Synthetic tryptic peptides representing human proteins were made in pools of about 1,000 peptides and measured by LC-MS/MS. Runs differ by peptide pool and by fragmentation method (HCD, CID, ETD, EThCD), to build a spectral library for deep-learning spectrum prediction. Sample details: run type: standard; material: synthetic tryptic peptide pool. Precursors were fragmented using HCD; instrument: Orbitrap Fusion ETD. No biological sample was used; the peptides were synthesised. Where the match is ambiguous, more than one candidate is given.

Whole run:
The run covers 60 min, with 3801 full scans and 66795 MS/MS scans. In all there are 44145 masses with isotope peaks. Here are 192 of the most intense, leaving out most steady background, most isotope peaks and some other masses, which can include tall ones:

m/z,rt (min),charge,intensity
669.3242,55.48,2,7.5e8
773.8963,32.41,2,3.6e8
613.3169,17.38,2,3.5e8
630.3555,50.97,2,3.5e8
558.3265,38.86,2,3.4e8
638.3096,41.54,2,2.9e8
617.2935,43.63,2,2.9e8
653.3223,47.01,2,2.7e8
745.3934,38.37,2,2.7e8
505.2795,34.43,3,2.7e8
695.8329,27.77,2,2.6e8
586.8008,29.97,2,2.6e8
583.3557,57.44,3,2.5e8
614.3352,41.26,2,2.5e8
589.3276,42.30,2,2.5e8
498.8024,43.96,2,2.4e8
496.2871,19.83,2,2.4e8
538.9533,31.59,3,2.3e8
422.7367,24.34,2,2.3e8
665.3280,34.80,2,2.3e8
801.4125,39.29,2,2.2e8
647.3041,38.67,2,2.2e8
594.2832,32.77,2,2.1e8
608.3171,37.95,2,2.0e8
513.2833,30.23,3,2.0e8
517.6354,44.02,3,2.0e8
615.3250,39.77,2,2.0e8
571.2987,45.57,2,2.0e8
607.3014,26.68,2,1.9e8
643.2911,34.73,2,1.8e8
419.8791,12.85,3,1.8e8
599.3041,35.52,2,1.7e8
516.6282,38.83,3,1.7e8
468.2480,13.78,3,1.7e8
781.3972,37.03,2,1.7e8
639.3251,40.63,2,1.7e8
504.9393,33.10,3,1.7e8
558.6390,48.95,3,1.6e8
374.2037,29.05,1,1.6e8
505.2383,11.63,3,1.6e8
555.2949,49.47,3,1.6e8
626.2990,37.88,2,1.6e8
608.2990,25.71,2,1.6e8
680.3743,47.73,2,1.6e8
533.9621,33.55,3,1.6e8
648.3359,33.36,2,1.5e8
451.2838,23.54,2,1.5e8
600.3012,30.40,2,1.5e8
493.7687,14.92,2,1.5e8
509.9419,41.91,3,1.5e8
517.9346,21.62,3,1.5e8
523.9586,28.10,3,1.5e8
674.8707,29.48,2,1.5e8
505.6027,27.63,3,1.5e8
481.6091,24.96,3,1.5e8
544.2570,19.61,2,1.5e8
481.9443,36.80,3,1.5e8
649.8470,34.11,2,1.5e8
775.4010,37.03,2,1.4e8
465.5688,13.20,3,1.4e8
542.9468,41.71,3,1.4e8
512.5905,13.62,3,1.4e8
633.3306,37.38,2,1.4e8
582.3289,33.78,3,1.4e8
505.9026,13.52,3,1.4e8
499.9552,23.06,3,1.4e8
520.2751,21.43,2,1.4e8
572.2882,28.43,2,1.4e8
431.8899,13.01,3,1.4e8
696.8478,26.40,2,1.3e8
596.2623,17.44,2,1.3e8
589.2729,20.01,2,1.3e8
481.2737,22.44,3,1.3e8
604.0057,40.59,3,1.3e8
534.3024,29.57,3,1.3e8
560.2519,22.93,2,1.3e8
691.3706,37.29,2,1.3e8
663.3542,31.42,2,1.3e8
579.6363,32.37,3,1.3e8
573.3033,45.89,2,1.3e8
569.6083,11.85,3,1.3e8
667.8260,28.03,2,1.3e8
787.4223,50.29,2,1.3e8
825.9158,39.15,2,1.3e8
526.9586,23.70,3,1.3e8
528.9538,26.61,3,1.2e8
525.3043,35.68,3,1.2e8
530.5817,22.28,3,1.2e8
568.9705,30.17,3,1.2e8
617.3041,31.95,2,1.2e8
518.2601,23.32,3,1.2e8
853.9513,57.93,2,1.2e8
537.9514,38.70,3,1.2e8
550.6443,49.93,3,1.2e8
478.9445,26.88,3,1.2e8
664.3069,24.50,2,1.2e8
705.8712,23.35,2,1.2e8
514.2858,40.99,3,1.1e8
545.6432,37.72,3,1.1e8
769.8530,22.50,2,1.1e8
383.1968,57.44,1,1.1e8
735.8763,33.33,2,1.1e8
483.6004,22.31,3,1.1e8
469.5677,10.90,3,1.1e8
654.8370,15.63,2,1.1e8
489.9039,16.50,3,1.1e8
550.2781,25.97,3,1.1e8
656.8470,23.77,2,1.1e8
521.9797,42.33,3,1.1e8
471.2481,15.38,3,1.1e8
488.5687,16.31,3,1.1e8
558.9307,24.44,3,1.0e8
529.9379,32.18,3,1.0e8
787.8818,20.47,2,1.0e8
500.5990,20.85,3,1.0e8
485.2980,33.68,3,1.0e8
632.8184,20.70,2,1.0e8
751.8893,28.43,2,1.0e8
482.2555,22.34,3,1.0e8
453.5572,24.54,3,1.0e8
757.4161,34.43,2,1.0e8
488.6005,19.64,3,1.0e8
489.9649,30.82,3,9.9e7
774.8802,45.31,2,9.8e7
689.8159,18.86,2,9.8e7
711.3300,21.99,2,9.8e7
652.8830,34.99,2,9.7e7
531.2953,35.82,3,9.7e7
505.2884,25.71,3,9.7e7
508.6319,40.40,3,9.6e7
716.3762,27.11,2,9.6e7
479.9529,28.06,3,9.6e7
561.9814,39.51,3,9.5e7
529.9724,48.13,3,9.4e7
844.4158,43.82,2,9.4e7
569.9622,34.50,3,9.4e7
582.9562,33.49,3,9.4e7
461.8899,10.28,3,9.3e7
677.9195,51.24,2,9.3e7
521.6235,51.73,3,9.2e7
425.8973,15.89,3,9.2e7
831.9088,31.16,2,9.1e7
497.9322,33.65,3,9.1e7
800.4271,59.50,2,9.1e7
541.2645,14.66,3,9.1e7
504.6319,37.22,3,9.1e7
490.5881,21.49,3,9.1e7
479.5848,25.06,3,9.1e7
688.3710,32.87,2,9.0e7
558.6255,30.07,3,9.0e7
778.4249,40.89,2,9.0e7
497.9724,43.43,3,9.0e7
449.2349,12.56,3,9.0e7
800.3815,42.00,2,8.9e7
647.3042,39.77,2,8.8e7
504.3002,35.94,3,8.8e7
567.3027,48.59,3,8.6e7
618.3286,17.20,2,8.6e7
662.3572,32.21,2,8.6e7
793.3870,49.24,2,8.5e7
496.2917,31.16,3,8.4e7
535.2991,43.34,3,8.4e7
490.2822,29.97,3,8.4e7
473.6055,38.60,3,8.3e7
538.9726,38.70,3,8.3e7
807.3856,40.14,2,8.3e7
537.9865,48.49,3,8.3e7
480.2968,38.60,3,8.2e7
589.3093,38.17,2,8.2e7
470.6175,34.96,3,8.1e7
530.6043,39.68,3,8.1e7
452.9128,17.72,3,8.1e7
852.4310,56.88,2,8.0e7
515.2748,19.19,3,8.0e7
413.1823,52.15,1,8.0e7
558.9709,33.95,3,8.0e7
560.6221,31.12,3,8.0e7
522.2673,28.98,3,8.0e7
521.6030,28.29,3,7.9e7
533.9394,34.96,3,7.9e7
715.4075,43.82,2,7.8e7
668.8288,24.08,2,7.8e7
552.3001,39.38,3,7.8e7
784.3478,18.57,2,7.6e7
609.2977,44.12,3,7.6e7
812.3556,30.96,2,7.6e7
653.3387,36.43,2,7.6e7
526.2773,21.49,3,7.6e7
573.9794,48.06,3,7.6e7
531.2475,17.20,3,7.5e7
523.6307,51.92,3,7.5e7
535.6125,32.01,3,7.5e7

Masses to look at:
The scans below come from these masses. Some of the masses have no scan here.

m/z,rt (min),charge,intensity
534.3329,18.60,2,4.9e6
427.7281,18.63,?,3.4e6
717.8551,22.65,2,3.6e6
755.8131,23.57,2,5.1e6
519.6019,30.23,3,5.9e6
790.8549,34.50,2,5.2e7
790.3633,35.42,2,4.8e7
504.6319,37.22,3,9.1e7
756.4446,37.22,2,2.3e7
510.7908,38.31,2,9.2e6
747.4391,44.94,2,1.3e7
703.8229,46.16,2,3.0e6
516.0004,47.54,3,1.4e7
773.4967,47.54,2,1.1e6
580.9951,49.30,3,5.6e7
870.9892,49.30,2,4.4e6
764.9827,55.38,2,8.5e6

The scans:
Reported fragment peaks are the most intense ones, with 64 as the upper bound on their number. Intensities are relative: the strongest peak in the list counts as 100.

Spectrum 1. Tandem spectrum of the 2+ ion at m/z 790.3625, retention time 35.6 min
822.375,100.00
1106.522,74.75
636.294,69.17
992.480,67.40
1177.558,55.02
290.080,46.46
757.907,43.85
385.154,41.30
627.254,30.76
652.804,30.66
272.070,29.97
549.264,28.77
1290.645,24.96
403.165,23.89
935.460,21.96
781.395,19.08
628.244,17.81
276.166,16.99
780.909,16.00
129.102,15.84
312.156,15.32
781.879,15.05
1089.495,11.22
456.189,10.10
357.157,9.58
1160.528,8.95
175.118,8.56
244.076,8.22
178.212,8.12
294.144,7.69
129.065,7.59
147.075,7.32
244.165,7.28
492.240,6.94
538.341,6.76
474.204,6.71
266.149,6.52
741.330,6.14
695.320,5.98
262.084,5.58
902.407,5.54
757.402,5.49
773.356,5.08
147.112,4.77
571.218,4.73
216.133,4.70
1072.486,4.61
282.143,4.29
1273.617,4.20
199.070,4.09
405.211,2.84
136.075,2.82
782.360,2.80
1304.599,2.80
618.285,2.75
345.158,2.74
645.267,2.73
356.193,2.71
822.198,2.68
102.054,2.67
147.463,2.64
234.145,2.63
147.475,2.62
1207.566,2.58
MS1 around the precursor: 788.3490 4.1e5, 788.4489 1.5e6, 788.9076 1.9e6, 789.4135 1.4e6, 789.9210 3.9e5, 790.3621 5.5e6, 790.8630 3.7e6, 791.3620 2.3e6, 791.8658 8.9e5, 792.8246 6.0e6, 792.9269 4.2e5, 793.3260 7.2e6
Match: EC[Carbamidomethyl]LANGLWSGSETR
Conf.: 99%
Next best: none
Fragment annotation: a1 = 102.054; y1 = 175.118; a2 = 262.084; b2-H2O = 272.070; y2 = 276.166; b2 = 290.080; C[Carbamidomethyl]LA internal = 345.158; LANG internal = 356.193; b3-H2O = 385.154; b3 = 403.165; y3 = 405.211; b4-H2O = 456.189; b4 = 474.204; y4 = 492.240; y5 = 549.264; b5-NH3 = 571.218; y6-H2O = 618.285; b6-H2O = 627.254; b6-NH3 = 628.244; y6 = 636.294; b6 = 645.267; b7-NH3 = 741.330; y7 = 822.375; y8 = 935.460; y9 = 992.480; y10-NH3 = 1089.495; y10 = 1106.522; y11-NH3 = 1160.528; y11 = 1177.558; y12-NH3 = 1273.617; y12 = 1290.645

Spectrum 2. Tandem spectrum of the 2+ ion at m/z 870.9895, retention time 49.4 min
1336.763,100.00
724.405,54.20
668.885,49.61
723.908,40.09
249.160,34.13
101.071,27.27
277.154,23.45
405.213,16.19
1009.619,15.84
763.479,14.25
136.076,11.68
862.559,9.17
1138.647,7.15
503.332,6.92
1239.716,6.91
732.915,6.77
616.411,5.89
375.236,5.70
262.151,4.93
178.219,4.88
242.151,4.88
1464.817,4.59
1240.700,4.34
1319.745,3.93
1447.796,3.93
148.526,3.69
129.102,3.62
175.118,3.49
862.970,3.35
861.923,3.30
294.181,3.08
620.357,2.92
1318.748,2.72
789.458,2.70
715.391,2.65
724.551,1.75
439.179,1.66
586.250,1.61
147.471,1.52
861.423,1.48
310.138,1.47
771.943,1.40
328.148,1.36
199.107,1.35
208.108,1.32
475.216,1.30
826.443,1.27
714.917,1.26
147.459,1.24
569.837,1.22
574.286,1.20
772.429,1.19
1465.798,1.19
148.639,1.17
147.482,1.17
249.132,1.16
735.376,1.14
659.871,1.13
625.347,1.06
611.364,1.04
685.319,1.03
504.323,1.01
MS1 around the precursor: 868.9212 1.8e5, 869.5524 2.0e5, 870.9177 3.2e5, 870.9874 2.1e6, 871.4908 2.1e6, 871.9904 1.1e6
Match: YLQPTEFVFLKISR
Conf.: 99%
Next best: none
Fragment annotation: imm. Q = 101.071; imm. Y = 136.076; y1 = 175.118; PT internal = 199.107; LQ internal = 242.151; a2 = 249.160; y2 = 262.151; b2 = 277.154; PTE-H2O internal = 310.138; PTE internal = 328.148; y3 = 375.236; b3 = 405.213; PTEF internal = 475.216; y4 = 503.332; y9++ = 569.837; PTEFV internal = 574.286; y10-H2O++ = 611.364; y5 = 616.411; y10++ = 620.357; y11-H2O++ = 659.871; y11++ = 668.885; y12-H2O++ = 723.908; y12-NH3++ = 724.405; y12++ = 732.915; y6 = 763.479; y13++ = 789.458; b7-H2O = 861.423; y7 = 862.559; y8 = 1009.619; y9 = 1138.647; y10 = 1239.716; y10 iso1 = 1240.700; y11-H2O = 1318.748; y11-NH3 = 1319.745; y11 = 1336.763; y12-NH3 = 1447.796; y12 = 1464.817; y12 iso1 = 1465.798

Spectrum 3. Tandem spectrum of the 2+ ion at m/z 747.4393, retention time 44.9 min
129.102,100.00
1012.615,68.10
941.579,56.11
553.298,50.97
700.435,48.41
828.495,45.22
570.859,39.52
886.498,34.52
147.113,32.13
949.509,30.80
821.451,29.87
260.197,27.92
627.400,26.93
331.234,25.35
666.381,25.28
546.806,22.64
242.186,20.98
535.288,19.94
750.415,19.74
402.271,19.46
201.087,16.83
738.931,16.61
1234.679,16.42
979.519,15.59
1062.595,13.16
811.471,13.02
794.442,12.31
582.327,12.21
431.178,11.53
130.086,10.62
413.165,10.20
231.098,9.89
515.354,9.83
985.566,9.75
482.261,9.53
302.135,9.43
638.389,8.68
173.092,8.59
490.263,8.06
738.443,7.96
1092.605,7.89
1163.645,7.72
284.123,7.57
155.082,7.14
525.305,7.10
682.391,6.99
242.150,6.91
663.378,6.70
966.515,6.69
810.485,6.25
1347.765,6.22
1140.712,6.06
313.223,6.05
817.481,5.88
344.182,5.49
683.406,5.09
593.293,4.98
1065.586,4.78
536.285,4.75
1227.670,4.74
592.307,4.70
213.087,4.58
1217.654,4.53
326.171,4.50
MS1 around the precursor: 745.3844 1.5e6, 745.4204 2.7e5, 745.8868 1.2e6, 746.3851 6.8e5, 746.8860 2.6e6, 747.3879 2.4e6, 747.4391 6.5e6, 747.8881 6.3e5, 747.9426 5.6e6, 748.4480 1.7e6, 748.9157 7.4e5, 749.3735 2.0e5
Match: E[Dehydrated]EIKALQGQLAALK
Conf.: 45%
Next best: EE[Dehydrated]IKALQGQLAALK (prob. 45%)
Fragment annotation (best match): y1-H2O = 129.102; y1-NH3 = 130.086; y1 = 147.113; a2 = 213.087; LQ internal = 242.150; y2-H2O = 242.186; y2 = 260.197; y3-H2O = 313.223; a3 = 326.171; y3 = 331.234; y4 = 402.271; b4 = 482.261; b9++ = 490.263; y5 = 515.354; a5 = 525.305; b5-H2O = 535.288; b5-H2O iso1 = 536.285; b10++ = 546.806; b5 = 553.298; y11++ = 570.859; b11++ = 582.327; y12++ = 627.400; a6 = 638.389; b6 = 666.381; y7-NH3 = 683.406; y7 = 700.435; precursor-NH3++ = 738.931; b7 = 794.442; y8-NH3 = 811.471; y8 = 828.495; y9 = 941.579; b9 = 979.519; y10 = 1012.615; b10 = 1092.605; y11 = 1140.712; b11 = 1163.645; b12-NH3 = 1217.654; b12 = 1234.679; b13 = 1347.765

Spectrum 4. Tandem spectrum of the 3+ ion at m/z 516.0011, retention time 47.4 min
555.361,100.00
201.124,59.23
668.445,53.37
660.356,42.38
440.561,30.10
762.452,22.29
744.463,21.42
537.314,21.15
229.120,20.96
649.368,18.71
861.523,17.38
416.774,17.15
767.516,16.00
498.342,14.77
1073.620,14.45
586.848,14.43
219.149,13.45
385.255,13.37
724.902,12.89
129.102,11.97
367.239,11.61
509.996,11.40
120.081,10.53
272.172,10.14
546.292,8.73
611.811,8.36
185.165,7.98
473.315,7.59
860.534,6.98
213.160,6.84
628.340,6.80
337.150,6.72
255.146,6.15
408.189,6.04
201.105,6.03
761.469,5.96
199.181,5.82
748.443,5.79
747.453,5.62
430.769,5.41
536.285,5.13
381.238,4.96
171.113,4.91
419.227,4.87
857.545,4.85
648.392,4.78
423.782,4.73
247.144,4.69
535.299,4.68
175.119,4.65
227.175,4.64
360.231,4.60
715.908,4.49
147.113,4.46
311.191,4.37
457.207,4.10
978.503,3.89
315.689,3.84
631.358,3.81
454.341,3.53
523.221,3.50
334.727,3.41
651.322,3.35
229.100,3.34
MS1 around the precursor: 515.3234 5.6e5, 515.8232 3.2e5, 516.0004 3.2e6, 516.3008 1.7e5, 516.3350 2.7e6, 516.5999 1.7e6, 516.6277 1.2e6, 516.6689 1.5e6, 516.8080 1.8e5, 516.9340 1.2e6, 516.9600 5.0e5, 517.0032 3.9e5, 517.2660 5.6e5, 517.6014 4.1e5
Match: QPQAKIIVLGLLPR
Conf.: 99%
Next best: none
Fragment annotation: LG internal = 171.113; y1 = 175.119; IV-CO internal = 185.165; II-CO internal = 199.181; IV internal = 213.160; II internal = 227.175; y2-NH3 = 255.146; y2 = 272.172; y6++ = 334.727; b3-NH3 = 337.150; y3-H2O = 367.239; b7-H2O++ = 381.238; y3 = 385.255; b4-NH3 = 408.189; b8-H2O++ = 430.769; KIIV internal = 454.341; y13+++ = 473.315; y4 = 498.342; precursor-H2O+++ = 509.996; b5-H2O = 535.299; b5-NH3 = 536.285; y5 = 555.361; b6-NH3 = 649.368; y6 = 668.445; b7-H2O = 761.469; b7-NH3 = 762.452; y7 = 767.516; b8-H2O = 860.534; b8-NH3 = 861.523

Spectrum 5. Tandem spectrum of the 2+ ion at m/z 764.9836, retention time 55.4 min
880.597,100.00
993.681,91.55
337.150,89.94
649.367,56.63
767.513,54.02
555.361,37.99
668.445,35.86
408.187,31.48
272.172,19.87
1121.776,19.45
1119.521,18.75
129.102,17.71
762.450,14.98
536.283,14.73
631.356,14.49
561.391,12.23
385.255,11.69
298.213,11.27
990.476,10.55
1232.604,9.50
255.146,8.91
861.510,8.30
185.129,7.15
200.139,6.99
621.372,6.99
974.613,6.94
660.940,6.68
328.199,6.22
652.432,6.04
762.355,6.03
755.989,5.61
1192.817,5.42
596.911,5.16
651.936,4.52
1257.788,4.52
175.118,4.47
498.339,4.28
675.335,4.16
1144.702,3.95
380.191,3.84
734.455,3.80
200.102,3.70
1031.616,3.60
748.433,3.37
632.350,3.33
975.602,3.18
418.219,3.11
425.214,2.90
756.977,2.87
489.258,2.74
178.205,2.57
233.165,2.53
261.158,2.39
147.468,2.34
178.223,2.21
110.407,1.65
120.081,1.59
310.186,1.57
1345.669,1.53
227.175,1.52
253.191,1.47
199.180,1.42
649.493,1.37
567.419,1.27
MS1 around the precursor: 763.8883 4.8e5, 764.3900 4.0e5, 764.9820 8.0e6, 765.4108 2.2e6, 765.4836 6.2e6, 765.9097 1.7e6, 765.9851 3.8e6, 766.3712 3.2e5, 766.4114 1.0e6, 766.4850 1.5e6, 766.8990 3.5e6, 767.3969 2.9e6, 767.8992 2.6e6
Compared with scan 4, the neutral mass is about 17.03 Da lighter. Recurring here: that scan's y1, y2, y3, y4, y5, y6 and y7.
Match: [Gln->pyro-Glu]-QPQAKIIVLGLLPR
Conf.: 99%
Next best: none
Fragment annotation: y1 = 175.118; II-CO internal = 199.180; QA internal = 200.102; AK internal = 200.139; II internal = 227.175; y2-NH3 = 255.146; y2 = 272.172; QAK internal = 328.199; b3 = 337.150; a4 = 380.191; y3 = 385.255; b4 = 408.187; y4 = 498.339; b5 = 536.283; y5 = 555.361; y10++ = 561.391; y11++ = 596.911; a6 = 621.372; b6-H2O = 631.356; b6-H2O iso1 = 632.350; b6 = 649.367; y12-NH3++ = 652.432; y12++ = 660.940; y6 = 668.445; a7 = 734.455; b7 = 762.450; y7 = 767.513; y8 = 880.597; y9 = 993.681; b10 = 1031.616; y10 = 1121.776; b11 = 1144.702; y11 = 1192.817; b12 = 1257.788

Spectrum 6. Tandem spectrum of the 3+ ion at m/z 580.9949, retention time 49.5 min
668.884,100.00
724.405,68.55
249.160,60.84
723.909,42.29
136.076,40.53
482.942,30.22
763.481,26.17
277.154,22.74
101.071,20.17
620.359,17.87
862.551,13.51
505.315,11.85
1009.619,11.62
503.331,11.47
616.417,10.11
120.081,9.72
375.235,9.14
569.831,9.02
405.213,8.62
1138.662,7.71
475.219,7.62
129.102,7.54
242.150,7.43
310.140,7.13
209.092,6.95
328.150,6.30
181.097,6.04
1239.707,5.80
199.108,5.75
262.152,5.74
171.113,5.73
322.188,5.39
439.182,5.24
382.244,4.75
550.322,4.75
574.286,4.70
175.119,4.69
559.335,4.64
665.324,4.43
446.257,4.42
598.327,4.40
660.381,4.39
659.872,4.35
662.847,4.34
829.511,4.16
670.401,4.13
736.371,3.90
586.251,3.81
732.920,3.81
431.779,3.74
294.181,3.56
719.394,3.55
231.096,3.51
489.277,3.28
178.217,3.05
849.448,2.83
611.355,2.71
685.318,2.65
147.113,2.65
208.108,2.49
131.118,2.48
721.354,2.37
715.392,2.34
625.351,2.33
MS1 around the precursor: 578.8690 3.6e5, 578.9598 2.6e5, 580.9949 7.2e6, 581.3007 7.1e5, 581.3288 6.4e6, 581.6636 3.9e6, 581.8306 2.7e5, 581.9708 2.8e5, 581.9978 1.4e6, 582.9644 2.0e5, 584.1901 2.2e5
Same neutral mass as scan 2, at another charge and at about the same time. Recurring here: scan 2's y7, y8, y9, y9++, y10, y10++, y11++ and y12++.
Match: YLQPTEFVFLKISR
Conf.: 99%
Next best: none
Fragment annotation: imm. Q = 101.071; imm. F = 120.081; imm. Y = 136.076; PT-CO internal = 171.113; y1 = 175.119; PT-H2O internal = 181.097; PT internal = 199.108; TE internal = 231.096; LQ internal = 242.150; a2 = 249.160; y2 = 262.152; b2 = 277.154; PTE-H2O internal = 310.140; PTE internal = 328.150; y3 = 375.235; y6++ = 382.244; b3 = 405.213; y7++ = 431.779; y11+++ = 446.257; PTEF internal = 475.219; y4 = 503.331; y8++ = 505.315; y9++ = 569.831; PTEFV internal = 574.286; y10-H2O++ = 611.355; y5 = 616.417; y10++ = 620.359; y11-H2O++ = 659.872; y11-H2O++ iso1 = 660.381; y11++ = 668.884; PTEFVF internal = 721.354; y12-H2O++ = 723.909; y12-NH3++ = 724.405; y12++ = 732.920; y6 = 763.481; y7 = 862.551; y8 = 1009.619; y9 = 1138.662; y10 = 1239.707

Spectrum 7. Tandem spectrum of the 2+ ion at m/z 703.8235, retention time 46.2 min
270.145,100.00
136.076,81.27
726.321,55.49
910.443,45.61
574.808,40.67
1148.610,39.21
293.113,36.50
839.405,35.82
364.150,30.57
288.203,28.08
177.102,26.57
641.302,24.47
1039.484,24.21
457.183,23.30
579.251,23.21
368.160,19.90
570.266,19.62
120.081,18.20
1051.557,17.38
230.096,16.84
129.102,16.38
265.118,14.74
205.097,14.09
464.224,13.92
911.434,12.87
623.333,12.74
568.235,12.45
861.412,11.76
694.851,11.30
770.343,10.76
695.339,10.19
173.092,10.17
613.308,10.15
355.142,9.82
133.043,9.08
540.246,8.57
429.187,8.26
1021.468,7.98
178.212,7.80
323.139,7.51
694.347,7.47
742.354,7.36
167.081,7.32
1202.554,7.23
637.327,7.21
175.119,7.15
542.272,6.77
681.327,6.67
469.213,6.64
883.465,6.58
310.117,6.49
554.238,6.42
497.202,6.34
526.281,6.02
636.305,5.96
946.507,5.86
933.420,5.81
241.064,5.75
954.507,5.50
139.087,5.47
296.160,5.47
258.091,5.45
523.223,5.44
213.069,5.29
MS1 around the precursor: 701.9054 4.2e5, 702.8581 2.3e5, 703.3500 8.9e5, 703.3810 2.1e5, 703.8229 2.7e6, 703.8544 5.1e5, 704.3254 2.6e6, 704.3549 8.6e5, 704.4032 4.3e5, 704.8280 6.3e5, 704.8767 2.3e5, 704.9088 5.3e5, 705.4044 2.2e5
Match: GFYEALFDGHPPG
Conf.: 99%
Next best: none
Fragment annotation: imm. F = 120.081; imm. Y = 136.076; y2 = 173.092; a2 = 177.102; b2 = 205.097; YE-CO internal = 265.118; y3 = 270.145; YE internal = 293.113; DGH internal = 310.117; YEA internal = 364.150; b3 = 368.160; FDGH internal = 457.183; y5 = 464.224; a4 = 469.213; b4 = 497.202; a5 = 540.246; b5 = 568.235; y6 = 579.251; b6 = 681.327; y7 = 726.321; y8 = 839.405; y9 = 910.443; y9 iso1 = 911.434; y10-H2O = 1021.468; y10 = 1039.484; y11 = 1202.554

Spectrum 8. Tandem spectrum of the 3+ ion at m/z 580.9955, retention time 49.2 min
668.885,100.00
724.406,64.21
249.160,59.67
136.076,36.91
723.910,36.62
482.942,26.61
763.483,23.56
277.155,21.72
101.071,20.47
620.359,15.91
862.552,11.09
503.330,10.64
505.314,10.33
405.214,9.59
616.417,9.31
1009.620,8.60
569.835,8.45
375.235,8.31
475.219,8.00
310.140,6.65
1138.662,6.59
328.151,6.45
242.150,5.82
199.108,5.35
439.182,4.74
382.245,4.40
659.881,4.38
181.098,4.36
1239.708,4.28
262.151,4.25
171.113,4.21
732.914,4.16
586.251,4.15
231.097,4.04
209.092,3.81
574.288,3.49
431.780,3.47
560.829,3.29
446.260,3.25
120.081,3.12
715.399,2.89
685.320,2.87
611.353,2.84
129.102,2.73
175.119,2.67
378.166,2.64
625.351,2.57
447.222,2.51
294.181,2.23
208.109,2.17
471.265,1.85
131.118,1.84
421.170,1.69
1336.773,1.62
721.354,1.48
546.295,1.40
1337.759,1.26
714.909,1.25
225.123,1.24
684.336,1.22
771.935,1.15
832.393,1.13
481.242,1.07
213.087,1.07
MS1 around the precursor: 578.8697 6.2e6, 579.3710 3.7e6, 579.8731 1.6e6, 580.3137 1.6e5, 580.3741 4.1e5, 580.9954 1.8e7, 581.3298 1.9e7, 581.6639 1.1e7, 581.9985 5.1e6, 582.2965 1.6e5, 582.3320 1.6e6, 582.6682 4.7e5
Same neutral mass as scan 2, at another charge and at about the same time. The peaks in common include that scan's y8, y9, y9++, y10, y10++, y11, y11++ and y12++.
Match: YLQPTEFVFLKISR
Conf.: 99%
Next best: none
Fragment annotation: imm. Q = 101.071; imm. F = 120.081; imm. Y = 136.076; PT-CO internal = 171.113; y1 = 175.119; PT-H2O internal = 181.098; PT internal = 199.108; TE-H2O internal = 213.087; TE internal = 231.097; LQ internal = 242.150; a2 = 249.160; y2 = 262.151; b2 = 277.155; PTE-H2O internal = 310.140; PTE internal = 328.151; y3 = 375.235; TEF internal = 378.166; y6++ = 382.245; b3 = 405.214; y7++ = 431.780; y11+++ = 446.260; PTEF internal = 475.219; y4 = 503.330; y8++ = 505.314; y9-H2O++ = 560.829; y9++ = 569.835; PTEFV internal = 574.288; y10-H2O++ = 611.353; y5 = 616.417; y10++ = 620.359; y11-H2O++ = 659.881; y11++ = 668.885; PTEFVF internal = 721.354; y12-H2O++ = 723.910; y12-NH3++ = 724.406; y12++ = 732.914; y6 = 763.483; y7 = 862.552; y8 = 1009.620; y9 = 1138.662; y10 = 1239.708; y11 = 1336.773; y11 iso1 = 1337.759

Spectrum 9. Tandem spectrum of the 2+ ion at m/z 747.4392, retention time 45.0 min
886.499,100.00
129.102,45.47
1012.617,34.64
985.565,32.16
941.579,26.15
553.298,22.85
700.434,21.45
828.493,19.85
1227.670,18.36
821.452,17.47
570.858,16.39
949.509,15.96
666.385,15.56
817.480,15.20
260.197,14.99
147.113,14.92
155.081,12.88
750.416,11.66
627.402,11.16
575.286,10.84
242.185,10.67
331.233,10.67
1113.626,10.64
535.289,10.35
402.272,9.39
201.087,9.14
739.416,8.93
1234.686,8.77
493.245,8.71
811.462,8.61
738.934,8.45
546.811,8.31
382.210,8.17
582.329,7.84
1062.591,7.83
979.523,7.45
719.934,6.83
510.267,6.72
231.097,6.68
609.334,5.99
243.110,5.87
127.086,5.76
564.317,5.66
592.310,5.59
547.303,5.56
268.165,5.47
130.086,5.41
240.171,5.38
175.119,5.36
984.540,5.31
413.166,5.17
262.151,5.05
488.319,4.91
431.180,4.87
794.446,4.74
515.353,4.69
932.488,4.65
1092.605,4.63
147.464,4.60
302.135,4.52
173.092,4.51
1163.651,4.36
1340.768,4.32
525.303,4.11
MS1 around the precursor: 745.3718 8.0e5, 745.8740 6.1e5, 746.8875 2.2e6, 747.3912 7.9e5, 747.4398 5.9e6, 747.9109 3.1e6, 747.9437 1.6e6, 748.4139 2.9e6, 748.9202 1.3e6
Match: E[Dehydrated]EIKALQGQLAALK
Conf.: 45%
Next best: EE[Dehydrated]IKALQGQLAALK (prob. 45%)
Fragment annotation (best match): y1-H2O = 129.102; y1-NH3 = 130.086; y1 = 147.113; y2-H2O = 242.185; y2 = 260.197; y3 = 331.233; y4 = 402.272; y5 = 515.353; a5 = 525.303; b5-H2O = 535.289; b10++ = 546.811; b5 = 553.298; y11++ = 570.858; b11++ = 582.329; b12-NH3++ = 609.334; y12++ = 627.402; b6 = 666.385; y7 = 700.434; precursor-NH3++ = 738.934; b7 = 794.446; y8-NH3 = 811.462; y8 = 828.493; y9 = 941.579; b9 = 979.523; y10 = 1012.617; b10 = 1092.605; b11 = 1163.651; b12 = 1234.686

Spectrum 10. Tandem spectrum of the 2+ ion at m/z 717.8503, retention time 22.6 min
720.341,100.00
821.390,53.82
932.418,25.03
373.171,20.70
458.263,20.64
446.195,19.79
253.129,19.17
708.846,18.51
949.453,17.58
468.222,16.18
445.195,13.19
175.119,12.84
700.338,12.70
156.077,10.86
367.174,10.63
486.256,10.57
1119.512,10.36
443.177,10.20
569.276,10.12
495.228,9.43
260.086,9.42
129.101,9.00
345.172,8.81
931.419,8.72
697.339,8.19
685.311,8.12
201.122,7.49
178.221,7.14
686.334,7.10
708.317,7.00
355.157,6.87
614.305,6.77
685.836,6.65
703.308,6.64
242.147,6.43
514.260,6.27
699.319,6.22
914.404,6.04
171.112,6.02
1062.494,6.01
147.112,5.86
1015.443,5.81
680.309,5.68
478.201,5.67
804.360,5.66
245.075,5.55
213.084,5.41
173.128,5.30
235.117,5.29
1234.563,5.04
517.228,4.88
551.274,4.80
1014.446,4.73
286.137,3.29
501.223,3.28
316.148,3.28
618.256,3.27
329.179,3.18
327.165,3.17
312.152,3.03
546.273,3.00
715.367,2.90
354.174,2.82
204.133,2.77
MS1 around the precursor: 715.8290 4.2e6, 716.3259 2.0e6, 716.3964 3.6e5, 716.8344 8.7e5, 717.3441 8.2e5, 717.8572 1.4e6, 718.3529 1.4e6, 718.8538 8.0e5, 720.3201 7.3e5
Match: LSDGLQTPQQNPH
Conf.: 99%
Next best: none
Fragment annotation: y1 = 156.077; GL internal = 171.112; a2 = 173.128; b2 = 201.122; y2-H2O = 235.117; LQ internal = 242.147; y2 = 253.129; SDG internal = 260.086; DGL internal = 286.137; b3 = 316.148; QTP internal = 327.165; a4 = 345.172; PQQ internal = 354.174; b4-H2O = 355.157; y3 = 367.174; b4 = 373.171; a5 = 458.263; PQQN internal = 468.222; y4-NH3 = 478.201; b5 = 486.256; y4 = 495.228; y10-H2O++ = 551.274; b6 = 614.305; b7-H2O = 697.339; y6-NH3 = 703.308; precursor-H2O++ = 708.846; b7 = 715.367; y6 = 720.341; y7-NH3 = 804.360; y7 = 821.390; y8-H2O = 931.419; y8-NH3 = 932.418; y8 = 949.453; y9 = 1062.494; y10 = 1119.512; y11 = 1234.563

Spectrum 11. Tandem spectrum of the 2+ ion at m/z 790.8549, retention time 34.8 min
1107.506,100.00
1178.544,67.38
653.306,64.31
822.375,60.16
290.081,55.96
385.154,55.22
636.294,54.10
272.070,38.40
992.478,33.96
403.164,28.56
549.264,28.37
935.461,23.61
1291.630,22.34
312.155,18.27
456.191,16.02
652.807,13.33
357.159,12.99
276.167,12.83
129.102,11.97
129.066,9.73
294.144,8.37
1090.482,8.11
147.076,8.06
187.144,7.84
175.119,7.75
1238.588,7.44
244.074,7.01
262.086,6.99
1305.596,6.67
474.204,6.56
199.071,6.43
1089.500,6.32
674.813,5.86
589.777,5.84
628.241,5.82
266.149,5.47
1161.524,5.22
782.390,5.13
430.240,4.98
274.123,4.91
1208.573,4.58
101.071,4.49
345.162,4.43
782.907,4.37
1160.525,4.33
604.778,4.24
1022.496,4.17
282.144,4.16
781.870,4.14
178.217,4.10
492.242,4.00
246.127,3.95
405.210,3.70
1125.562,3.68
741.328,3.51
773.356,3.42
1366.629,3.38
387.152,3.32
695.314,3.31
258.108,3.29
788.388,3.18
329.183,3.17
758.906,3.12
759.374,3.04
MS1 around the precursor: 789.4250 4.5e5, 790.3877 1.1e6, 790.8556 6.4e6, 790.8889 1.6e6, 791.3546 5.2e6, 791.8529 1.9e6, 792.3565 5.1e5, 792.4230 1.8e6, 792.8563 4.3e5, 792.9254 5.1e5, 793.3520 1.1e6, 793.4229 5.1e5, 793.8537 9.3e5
Relative to scan 1, the neutral mass is about 0.98 Da heavier. The peaks in common include scan 1's y2, y3, y4, y5, y6, y7, y8 and y9. Moved by the same mass: scan 1's y10 to 1107.506, y11 to 1178.544, y12 to 1291.630.
Match: EC[Carbamidomethyl]LAN[Deamidated]GLWSGSETR
Conf.: 99%
Next best: none
Fragment annotation: y1 = 175.119; C[Carbamidomethyl]L-CO internal = 246.127; a2 = 262.086; b2-H2O = 272.070; C[Carbamidomethyl]L internal = 274.123; y2 = 276.167; b2 = 290.081; C[Carbamidomethyl]LA internal = 345.162; b3-H2O = 385.154; b3 = 403.164; y3 = 405.210; b4-H2O = 456.191; b4 = 474.204; y4 = 492.242; y5 = 549.264; y11++ = 589.777; b6-H2O = 628.241; y6 = 636.294; b7-H2O = 741.328; y7 = 822.375; y8 = 935.461; y9 = 992.478; y10-NH3 = 1090.482; y10 = 1107.506; y11-H2O = 1160.525; y11-NH3 = 1161.524; y11 = 1178.544; y12 = 1291.630

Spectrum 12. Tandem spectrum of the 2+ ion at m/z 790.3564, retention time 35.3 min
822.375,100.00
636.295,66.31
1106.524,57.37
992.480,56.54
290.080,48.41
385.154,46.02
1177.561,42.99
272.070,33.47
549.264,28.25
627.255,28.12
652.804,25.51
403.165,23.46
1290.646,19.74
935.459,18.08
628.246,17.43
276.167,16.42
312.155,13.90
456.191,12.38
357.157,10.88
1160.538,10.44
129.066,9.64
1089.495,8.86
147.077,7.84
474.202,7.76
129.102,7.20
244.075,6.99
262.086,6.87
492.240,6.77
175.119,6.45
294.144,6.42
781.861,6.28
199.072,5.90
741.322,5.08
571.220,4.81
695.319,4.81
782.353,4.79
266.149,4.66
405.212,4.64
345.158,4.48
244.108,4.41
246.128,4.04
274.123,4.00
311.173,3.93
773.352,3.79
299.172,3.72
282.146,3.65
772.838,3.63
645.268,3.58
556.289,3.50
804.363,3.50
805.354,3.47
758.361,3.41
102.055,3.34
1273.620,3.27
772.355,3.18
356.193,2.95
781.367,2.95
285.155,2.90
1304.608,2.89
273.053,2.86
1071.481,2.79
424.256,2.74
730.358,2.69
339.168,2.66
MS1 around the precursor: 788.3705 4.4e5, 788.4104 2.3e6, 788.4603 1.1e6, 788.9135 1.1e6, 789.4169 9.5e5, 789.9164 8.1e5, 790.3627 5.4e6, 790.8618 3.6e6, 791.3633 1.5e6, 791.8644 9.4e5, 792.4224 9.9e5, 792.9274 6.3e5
The same precursor as scan 1 and at about the same time. The peaks in common include that scan's y5, y6, y7, y8, y9, y10, y11 and y12.
Match: EC[Carbamidomethyl]LANGLWSGSETR
Conf.: 90%
Next best: none
Fragment annotation: a1 = 102.055; y1 = 175.119; C[Carbamidomethyl]L-CO internal = 246.128; a2 = 262.086; b2-H2O = 272.070; C[Carbamidomethyl]L internal = 274.123; y2 = 276.167; NGL internal = 285.155; b2 = 290.080; LAN internal = 299.172; C[Carbamidomethyl]LA internal = 345.158; LANG internal = 356.193; b3-H2O = 385.154; b3 = 403.165; y3 = 405.212; b4-H2O = 456.191; b4 = 474.202; y4 = 492.240; y5 = 549.264; b5-NH3 = 571.220; b6-H2O = 627.255; b6-NH3 = 628.246; y6 = 636.295; b6 = 645.268; b7-NH3 = 741.322; y7-H2O = 804.363; y7-NH3 = 805.354; y7 = 822.375; y8 = 935.459; y9 = 992.480; y10-NH3 = 1089.495; y10 = 1106.524; y11-NH3 = 1160.538; y11 = 1177.561; y12-NH3 = 1273.620; y12 = 1290.646

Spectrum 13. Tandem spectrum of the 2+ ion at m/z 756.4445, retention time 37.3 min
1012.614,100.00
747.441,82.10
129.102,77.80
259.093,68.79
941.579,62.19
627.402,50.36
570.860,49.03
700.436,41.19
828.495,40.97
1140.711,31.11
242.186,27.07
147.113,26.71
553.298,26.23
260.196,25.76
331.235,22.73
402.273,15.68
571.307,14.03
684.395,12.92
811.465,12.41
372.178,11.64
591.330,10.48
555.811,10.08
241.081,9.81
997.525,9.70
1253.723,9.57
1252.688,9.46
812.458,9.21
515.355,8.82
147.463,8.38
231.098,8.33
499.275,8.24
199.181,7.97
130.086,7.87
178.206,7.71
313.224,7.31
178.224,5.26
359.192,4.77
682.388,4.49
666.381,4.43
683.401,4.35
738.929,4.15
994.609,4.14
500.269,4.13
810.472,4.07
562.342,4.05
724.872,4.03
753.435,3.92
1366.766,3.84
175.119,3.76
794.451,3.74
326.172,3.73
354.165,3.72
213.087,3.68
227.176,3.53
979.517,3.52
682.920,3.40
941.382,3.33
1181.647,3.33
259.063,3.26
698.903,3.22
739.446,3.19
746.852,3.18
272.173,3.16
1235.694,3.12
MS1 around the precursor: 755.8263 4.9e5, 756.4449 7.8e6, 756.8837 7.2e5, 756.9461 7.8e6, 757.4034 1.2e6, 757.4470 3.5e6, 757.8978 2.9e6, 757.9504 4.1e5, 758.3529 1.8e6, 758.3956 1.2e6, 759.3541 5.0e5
Match: EEIKALQGQLAALK
Conf.: 99%
Next best: none
Fragment annotation: y1-H2O = 129.102; y1-NH3 = 130.086; y1 = 147.113; a2 = 231.098; b2-H2O = 241.081; y2-H2O = 242.186; b2 = 259.093; y2 = 260.196; y3-H2O = 313.224; y3 = 331.235; b3-H2O = 354.165; b3 = 372.178; y4 = 402.273; b9++ = 499.275; b4 = 500.269; y5 = 515.355; b5-H2O = 553.298; b10++ = 555.811; y11-NH3++ = 562.342; y11++ = 570.860; b5 = 571.307; b11++ = 591.330; y12++ = 627.402; b6-H2O = 666.381; y13-H2O++ = 682.920; b6 = 684.395; y7 = 700.436; precursor-H2O++ = 747.441; b7-H2O = 794.451; y8-NH3 = 811.465; b7 = 812.458; y8 = 828.495; y9 = 941.579; b9-H2O = 979.517; b9 = 997.525; y10 = 1012.614; y11 = 1140.711; b11 = 1181.647; b12 = 1252.688

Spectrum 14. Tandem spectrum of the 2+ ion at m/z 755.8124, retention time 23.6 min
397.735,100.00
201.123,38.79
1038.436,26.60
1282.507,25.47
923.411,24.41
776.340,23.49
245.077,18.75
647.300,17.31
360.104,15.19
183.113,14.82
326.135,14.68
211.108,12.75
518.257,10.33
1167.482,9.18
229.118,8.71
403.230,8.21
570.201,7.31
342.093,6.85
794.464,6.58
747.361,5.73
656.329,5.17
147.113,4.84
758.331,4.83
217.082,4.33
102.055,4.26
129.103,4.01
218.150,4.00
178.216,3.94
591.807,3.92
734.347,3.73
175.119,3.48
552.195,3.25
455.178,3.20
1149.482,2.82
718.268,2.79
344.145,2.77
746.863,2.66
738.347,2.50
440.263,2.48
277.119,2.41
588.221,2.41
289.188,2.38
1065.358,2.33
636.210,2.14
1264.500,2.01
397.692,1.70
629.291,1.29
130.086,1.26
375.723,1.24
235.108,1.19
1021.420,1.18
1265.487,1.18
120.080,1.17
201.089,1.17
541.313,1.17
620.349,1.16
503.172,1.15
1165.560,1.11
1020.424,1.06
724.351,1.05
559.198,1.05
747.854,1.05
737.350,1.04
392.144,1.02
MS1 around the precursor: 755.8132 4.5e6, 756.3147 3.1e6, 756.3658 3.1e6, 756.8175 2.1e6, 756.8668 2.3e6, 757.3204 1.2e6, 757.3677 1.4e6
Match: EVDEDFEEDNAAK
Conf.: 99%
Next best: none
Fragment annotation: a1 = 102.055; imm. F = 120.080; y1-H2O = 129.103; y1-NH3 = 130.086; y1 = 147.113; a2 = 201.123; b2-H2O = 211.108; DE-CO internal = 217.082; y2 = 218.150; b2 = 229.118; DE internal = 245.077; FE internal = 277.119; y3 = 289.188; b3-H2O = 326.135; DED-H2O internal = 342.093; b3 = 344.145; DED internal = 360.104; EDF internal = 392.144; y4 = 403.230; b4-H2O = 455.178; y5 = 518.257; b5-H2O = 570.201; b5 = 588.221; y6-H2O = 629.291; y6 = 647.300; y7-H2O = 758.331; y7 = 776.340; y8 = 923.411; y9-H2O = 1020.424; y9-NH3 = 1021.420; y9 = 1038.436; y10 = 1167.482; y11-H2O = 1264.500; y11-NH3 = 1265.487; y11 = 1282.507

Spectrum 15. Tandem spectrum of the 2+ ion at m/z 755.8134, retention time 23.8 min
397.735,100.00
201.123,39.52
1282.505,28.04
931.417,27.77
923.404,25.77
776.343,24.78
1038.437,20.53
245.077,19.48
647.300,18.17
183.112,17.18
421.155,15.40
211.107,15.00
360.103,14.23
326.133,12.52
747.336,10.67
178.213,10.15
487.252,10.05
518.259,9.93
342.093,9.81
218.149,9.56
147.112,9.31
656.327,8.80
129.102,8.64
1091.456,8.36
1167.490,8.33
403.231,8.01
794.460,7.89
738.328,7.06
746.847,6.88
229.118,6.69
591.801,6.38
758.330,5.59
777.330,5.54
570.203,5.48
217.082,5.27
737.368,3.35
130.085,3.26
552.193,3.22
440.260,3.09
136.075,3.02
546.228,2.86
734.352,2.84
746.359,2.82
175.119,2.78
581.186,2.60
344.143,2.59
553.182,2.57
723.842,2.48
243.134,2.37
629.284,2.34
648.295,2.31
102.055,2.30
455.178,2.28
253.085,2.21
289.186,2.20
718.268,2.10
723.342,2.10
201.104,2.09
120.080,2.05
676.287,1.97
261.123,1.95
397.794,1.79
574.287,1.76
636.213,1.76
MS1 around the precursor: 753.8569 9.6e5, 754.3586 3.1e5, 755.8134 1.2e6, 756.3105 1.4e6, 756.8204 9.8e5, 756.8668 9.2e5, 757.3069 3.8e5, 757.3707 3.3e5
The same precursor as scan 14 and at about the same time. Shared peaks include scan 14's y4, y5, y6, y7, y8, y9, y10 and y11.
Match: EVDEDFEEDNAAK
Conf.: 99%
Next best: none
Fragment annotation: a1 = 102.055; imm. F = 120.080; y1-H2O = 129.102; y1-NH3 = 130.085; y1 = 147.112; a2 = 201.123; b2-H2O = 211.107; DE-CO internal = 217.082; y2 = 218.149; b2 = 229.118; DE internal = 245.077; y3 = 289.186; b3-H2O = 326.133; DED-H2O internal = 342.093; b3 = 344.143; DED internal = 360.103; y4 = 403.231; b4-H2O = 455.178; y5 = 518.259; b5-H2O = 570.203; y6-H2O = 629.284; y6 = 647.300; y6 iso1 = 648.295; y7-H2O = 758.330; y7 = 776.343; y8 = 923.404; y9 = 1038.437; y10 = 1167.490; y11 = 1282.505

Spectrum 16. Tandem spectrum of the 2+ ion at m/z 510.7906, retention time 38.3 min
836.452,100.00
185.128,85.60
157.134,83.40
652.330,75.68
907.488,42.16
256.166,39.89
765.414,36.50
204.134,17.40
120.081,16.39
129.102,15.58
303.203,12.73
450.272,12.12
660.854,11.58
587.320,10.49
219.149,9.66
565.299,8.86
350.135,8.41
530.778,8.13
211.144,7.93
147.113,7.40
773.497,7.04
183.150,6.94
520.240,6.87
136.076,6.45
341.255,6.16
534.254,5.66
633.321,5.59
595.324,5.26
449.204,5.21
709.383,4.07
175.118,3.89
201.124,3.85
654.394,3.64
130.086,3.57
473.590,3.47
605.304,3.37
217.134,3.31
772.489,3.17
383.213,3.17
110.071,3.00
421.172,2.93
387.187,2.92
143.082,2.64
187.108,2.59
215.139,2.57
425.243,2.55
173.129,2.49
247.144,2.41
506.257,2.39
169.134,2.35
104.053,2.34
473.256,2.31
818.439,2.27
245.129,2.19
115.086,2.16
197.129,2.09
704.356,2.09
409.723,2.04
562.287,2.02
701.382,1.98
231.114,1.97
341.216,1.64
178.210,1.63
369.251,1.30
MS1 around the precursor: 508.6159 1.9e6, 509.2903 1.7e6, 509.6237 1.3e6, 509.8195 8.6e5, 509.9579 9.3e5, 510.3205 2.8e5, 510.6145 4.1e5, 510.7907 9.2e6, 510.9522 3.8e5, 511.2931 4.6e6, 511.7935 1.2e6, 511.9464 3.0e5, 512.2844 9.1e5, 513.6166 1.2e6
Match: LAAISDFVGK
Conf.: 99%
Next best: none
Fragment annotation: AA-CO internal = 115.086; imm. F = 120.081; y1-H2O = 129.102; y1-NH3 = 130.086; AA internal = 143.082; y1 = 147.113; a2 = 157.134; IS-CO internal = 173.129; b2 = 185.128; y2-NH3 = 187.108; IS internal = 201.124; y2 = 204.134; FV-CO internal = 219.149; FV internal = 247.144; b3 = 256.166; y3 = 303.203; a4 = 341.255; SDF internal = 350.135; b4 = 369.251; y7++ = 383.213; AISD internal = 387.187; y8-H2O++ = 409.723; SDFV internal = 449.204; y4 = 450.272; y5 = 565.299; y6 = 652.330; y7 = 765.414; y8-H2O = 818.439; y8 = 836.452; y9 = 907.488

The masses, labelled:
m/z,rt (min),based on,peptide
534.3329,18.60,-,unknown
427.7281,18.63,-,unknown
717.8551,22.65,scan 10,LSDGLQTPQQNPH
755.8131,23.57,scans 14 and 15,EVDEDFEEDNAAK
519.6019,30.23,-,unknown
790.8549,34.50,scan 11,EC[Carbamidomethyl]LAN[Deamidated]GLWSGSETR
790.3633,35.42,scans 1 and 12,EC[Carbamidomethyl]LANGLWSGSETR
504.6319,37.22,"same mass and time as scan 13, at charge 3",EEIKALQGQLAALK
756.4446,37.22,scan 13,EEIKALQGQLAALK
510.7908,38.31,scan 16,LAAISDFVGK
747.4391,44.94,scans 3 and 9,E[Dehydrated]EIKALQGQLAALK (site uncertain)
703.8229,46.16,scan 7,GFYEALFDGHPPG
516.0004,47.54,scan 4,QPQAKIIVLGLLPR
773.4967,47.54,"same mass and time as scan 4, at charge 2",QPQAKIIVLGLLPR
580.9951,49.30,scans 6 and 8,YLQPTEFVFLKISR
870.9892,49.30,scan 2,YLQPTEFVFLKISR
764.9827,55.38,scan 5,[Gln->pyro-Glu]-QPQAKIIVLGLLPR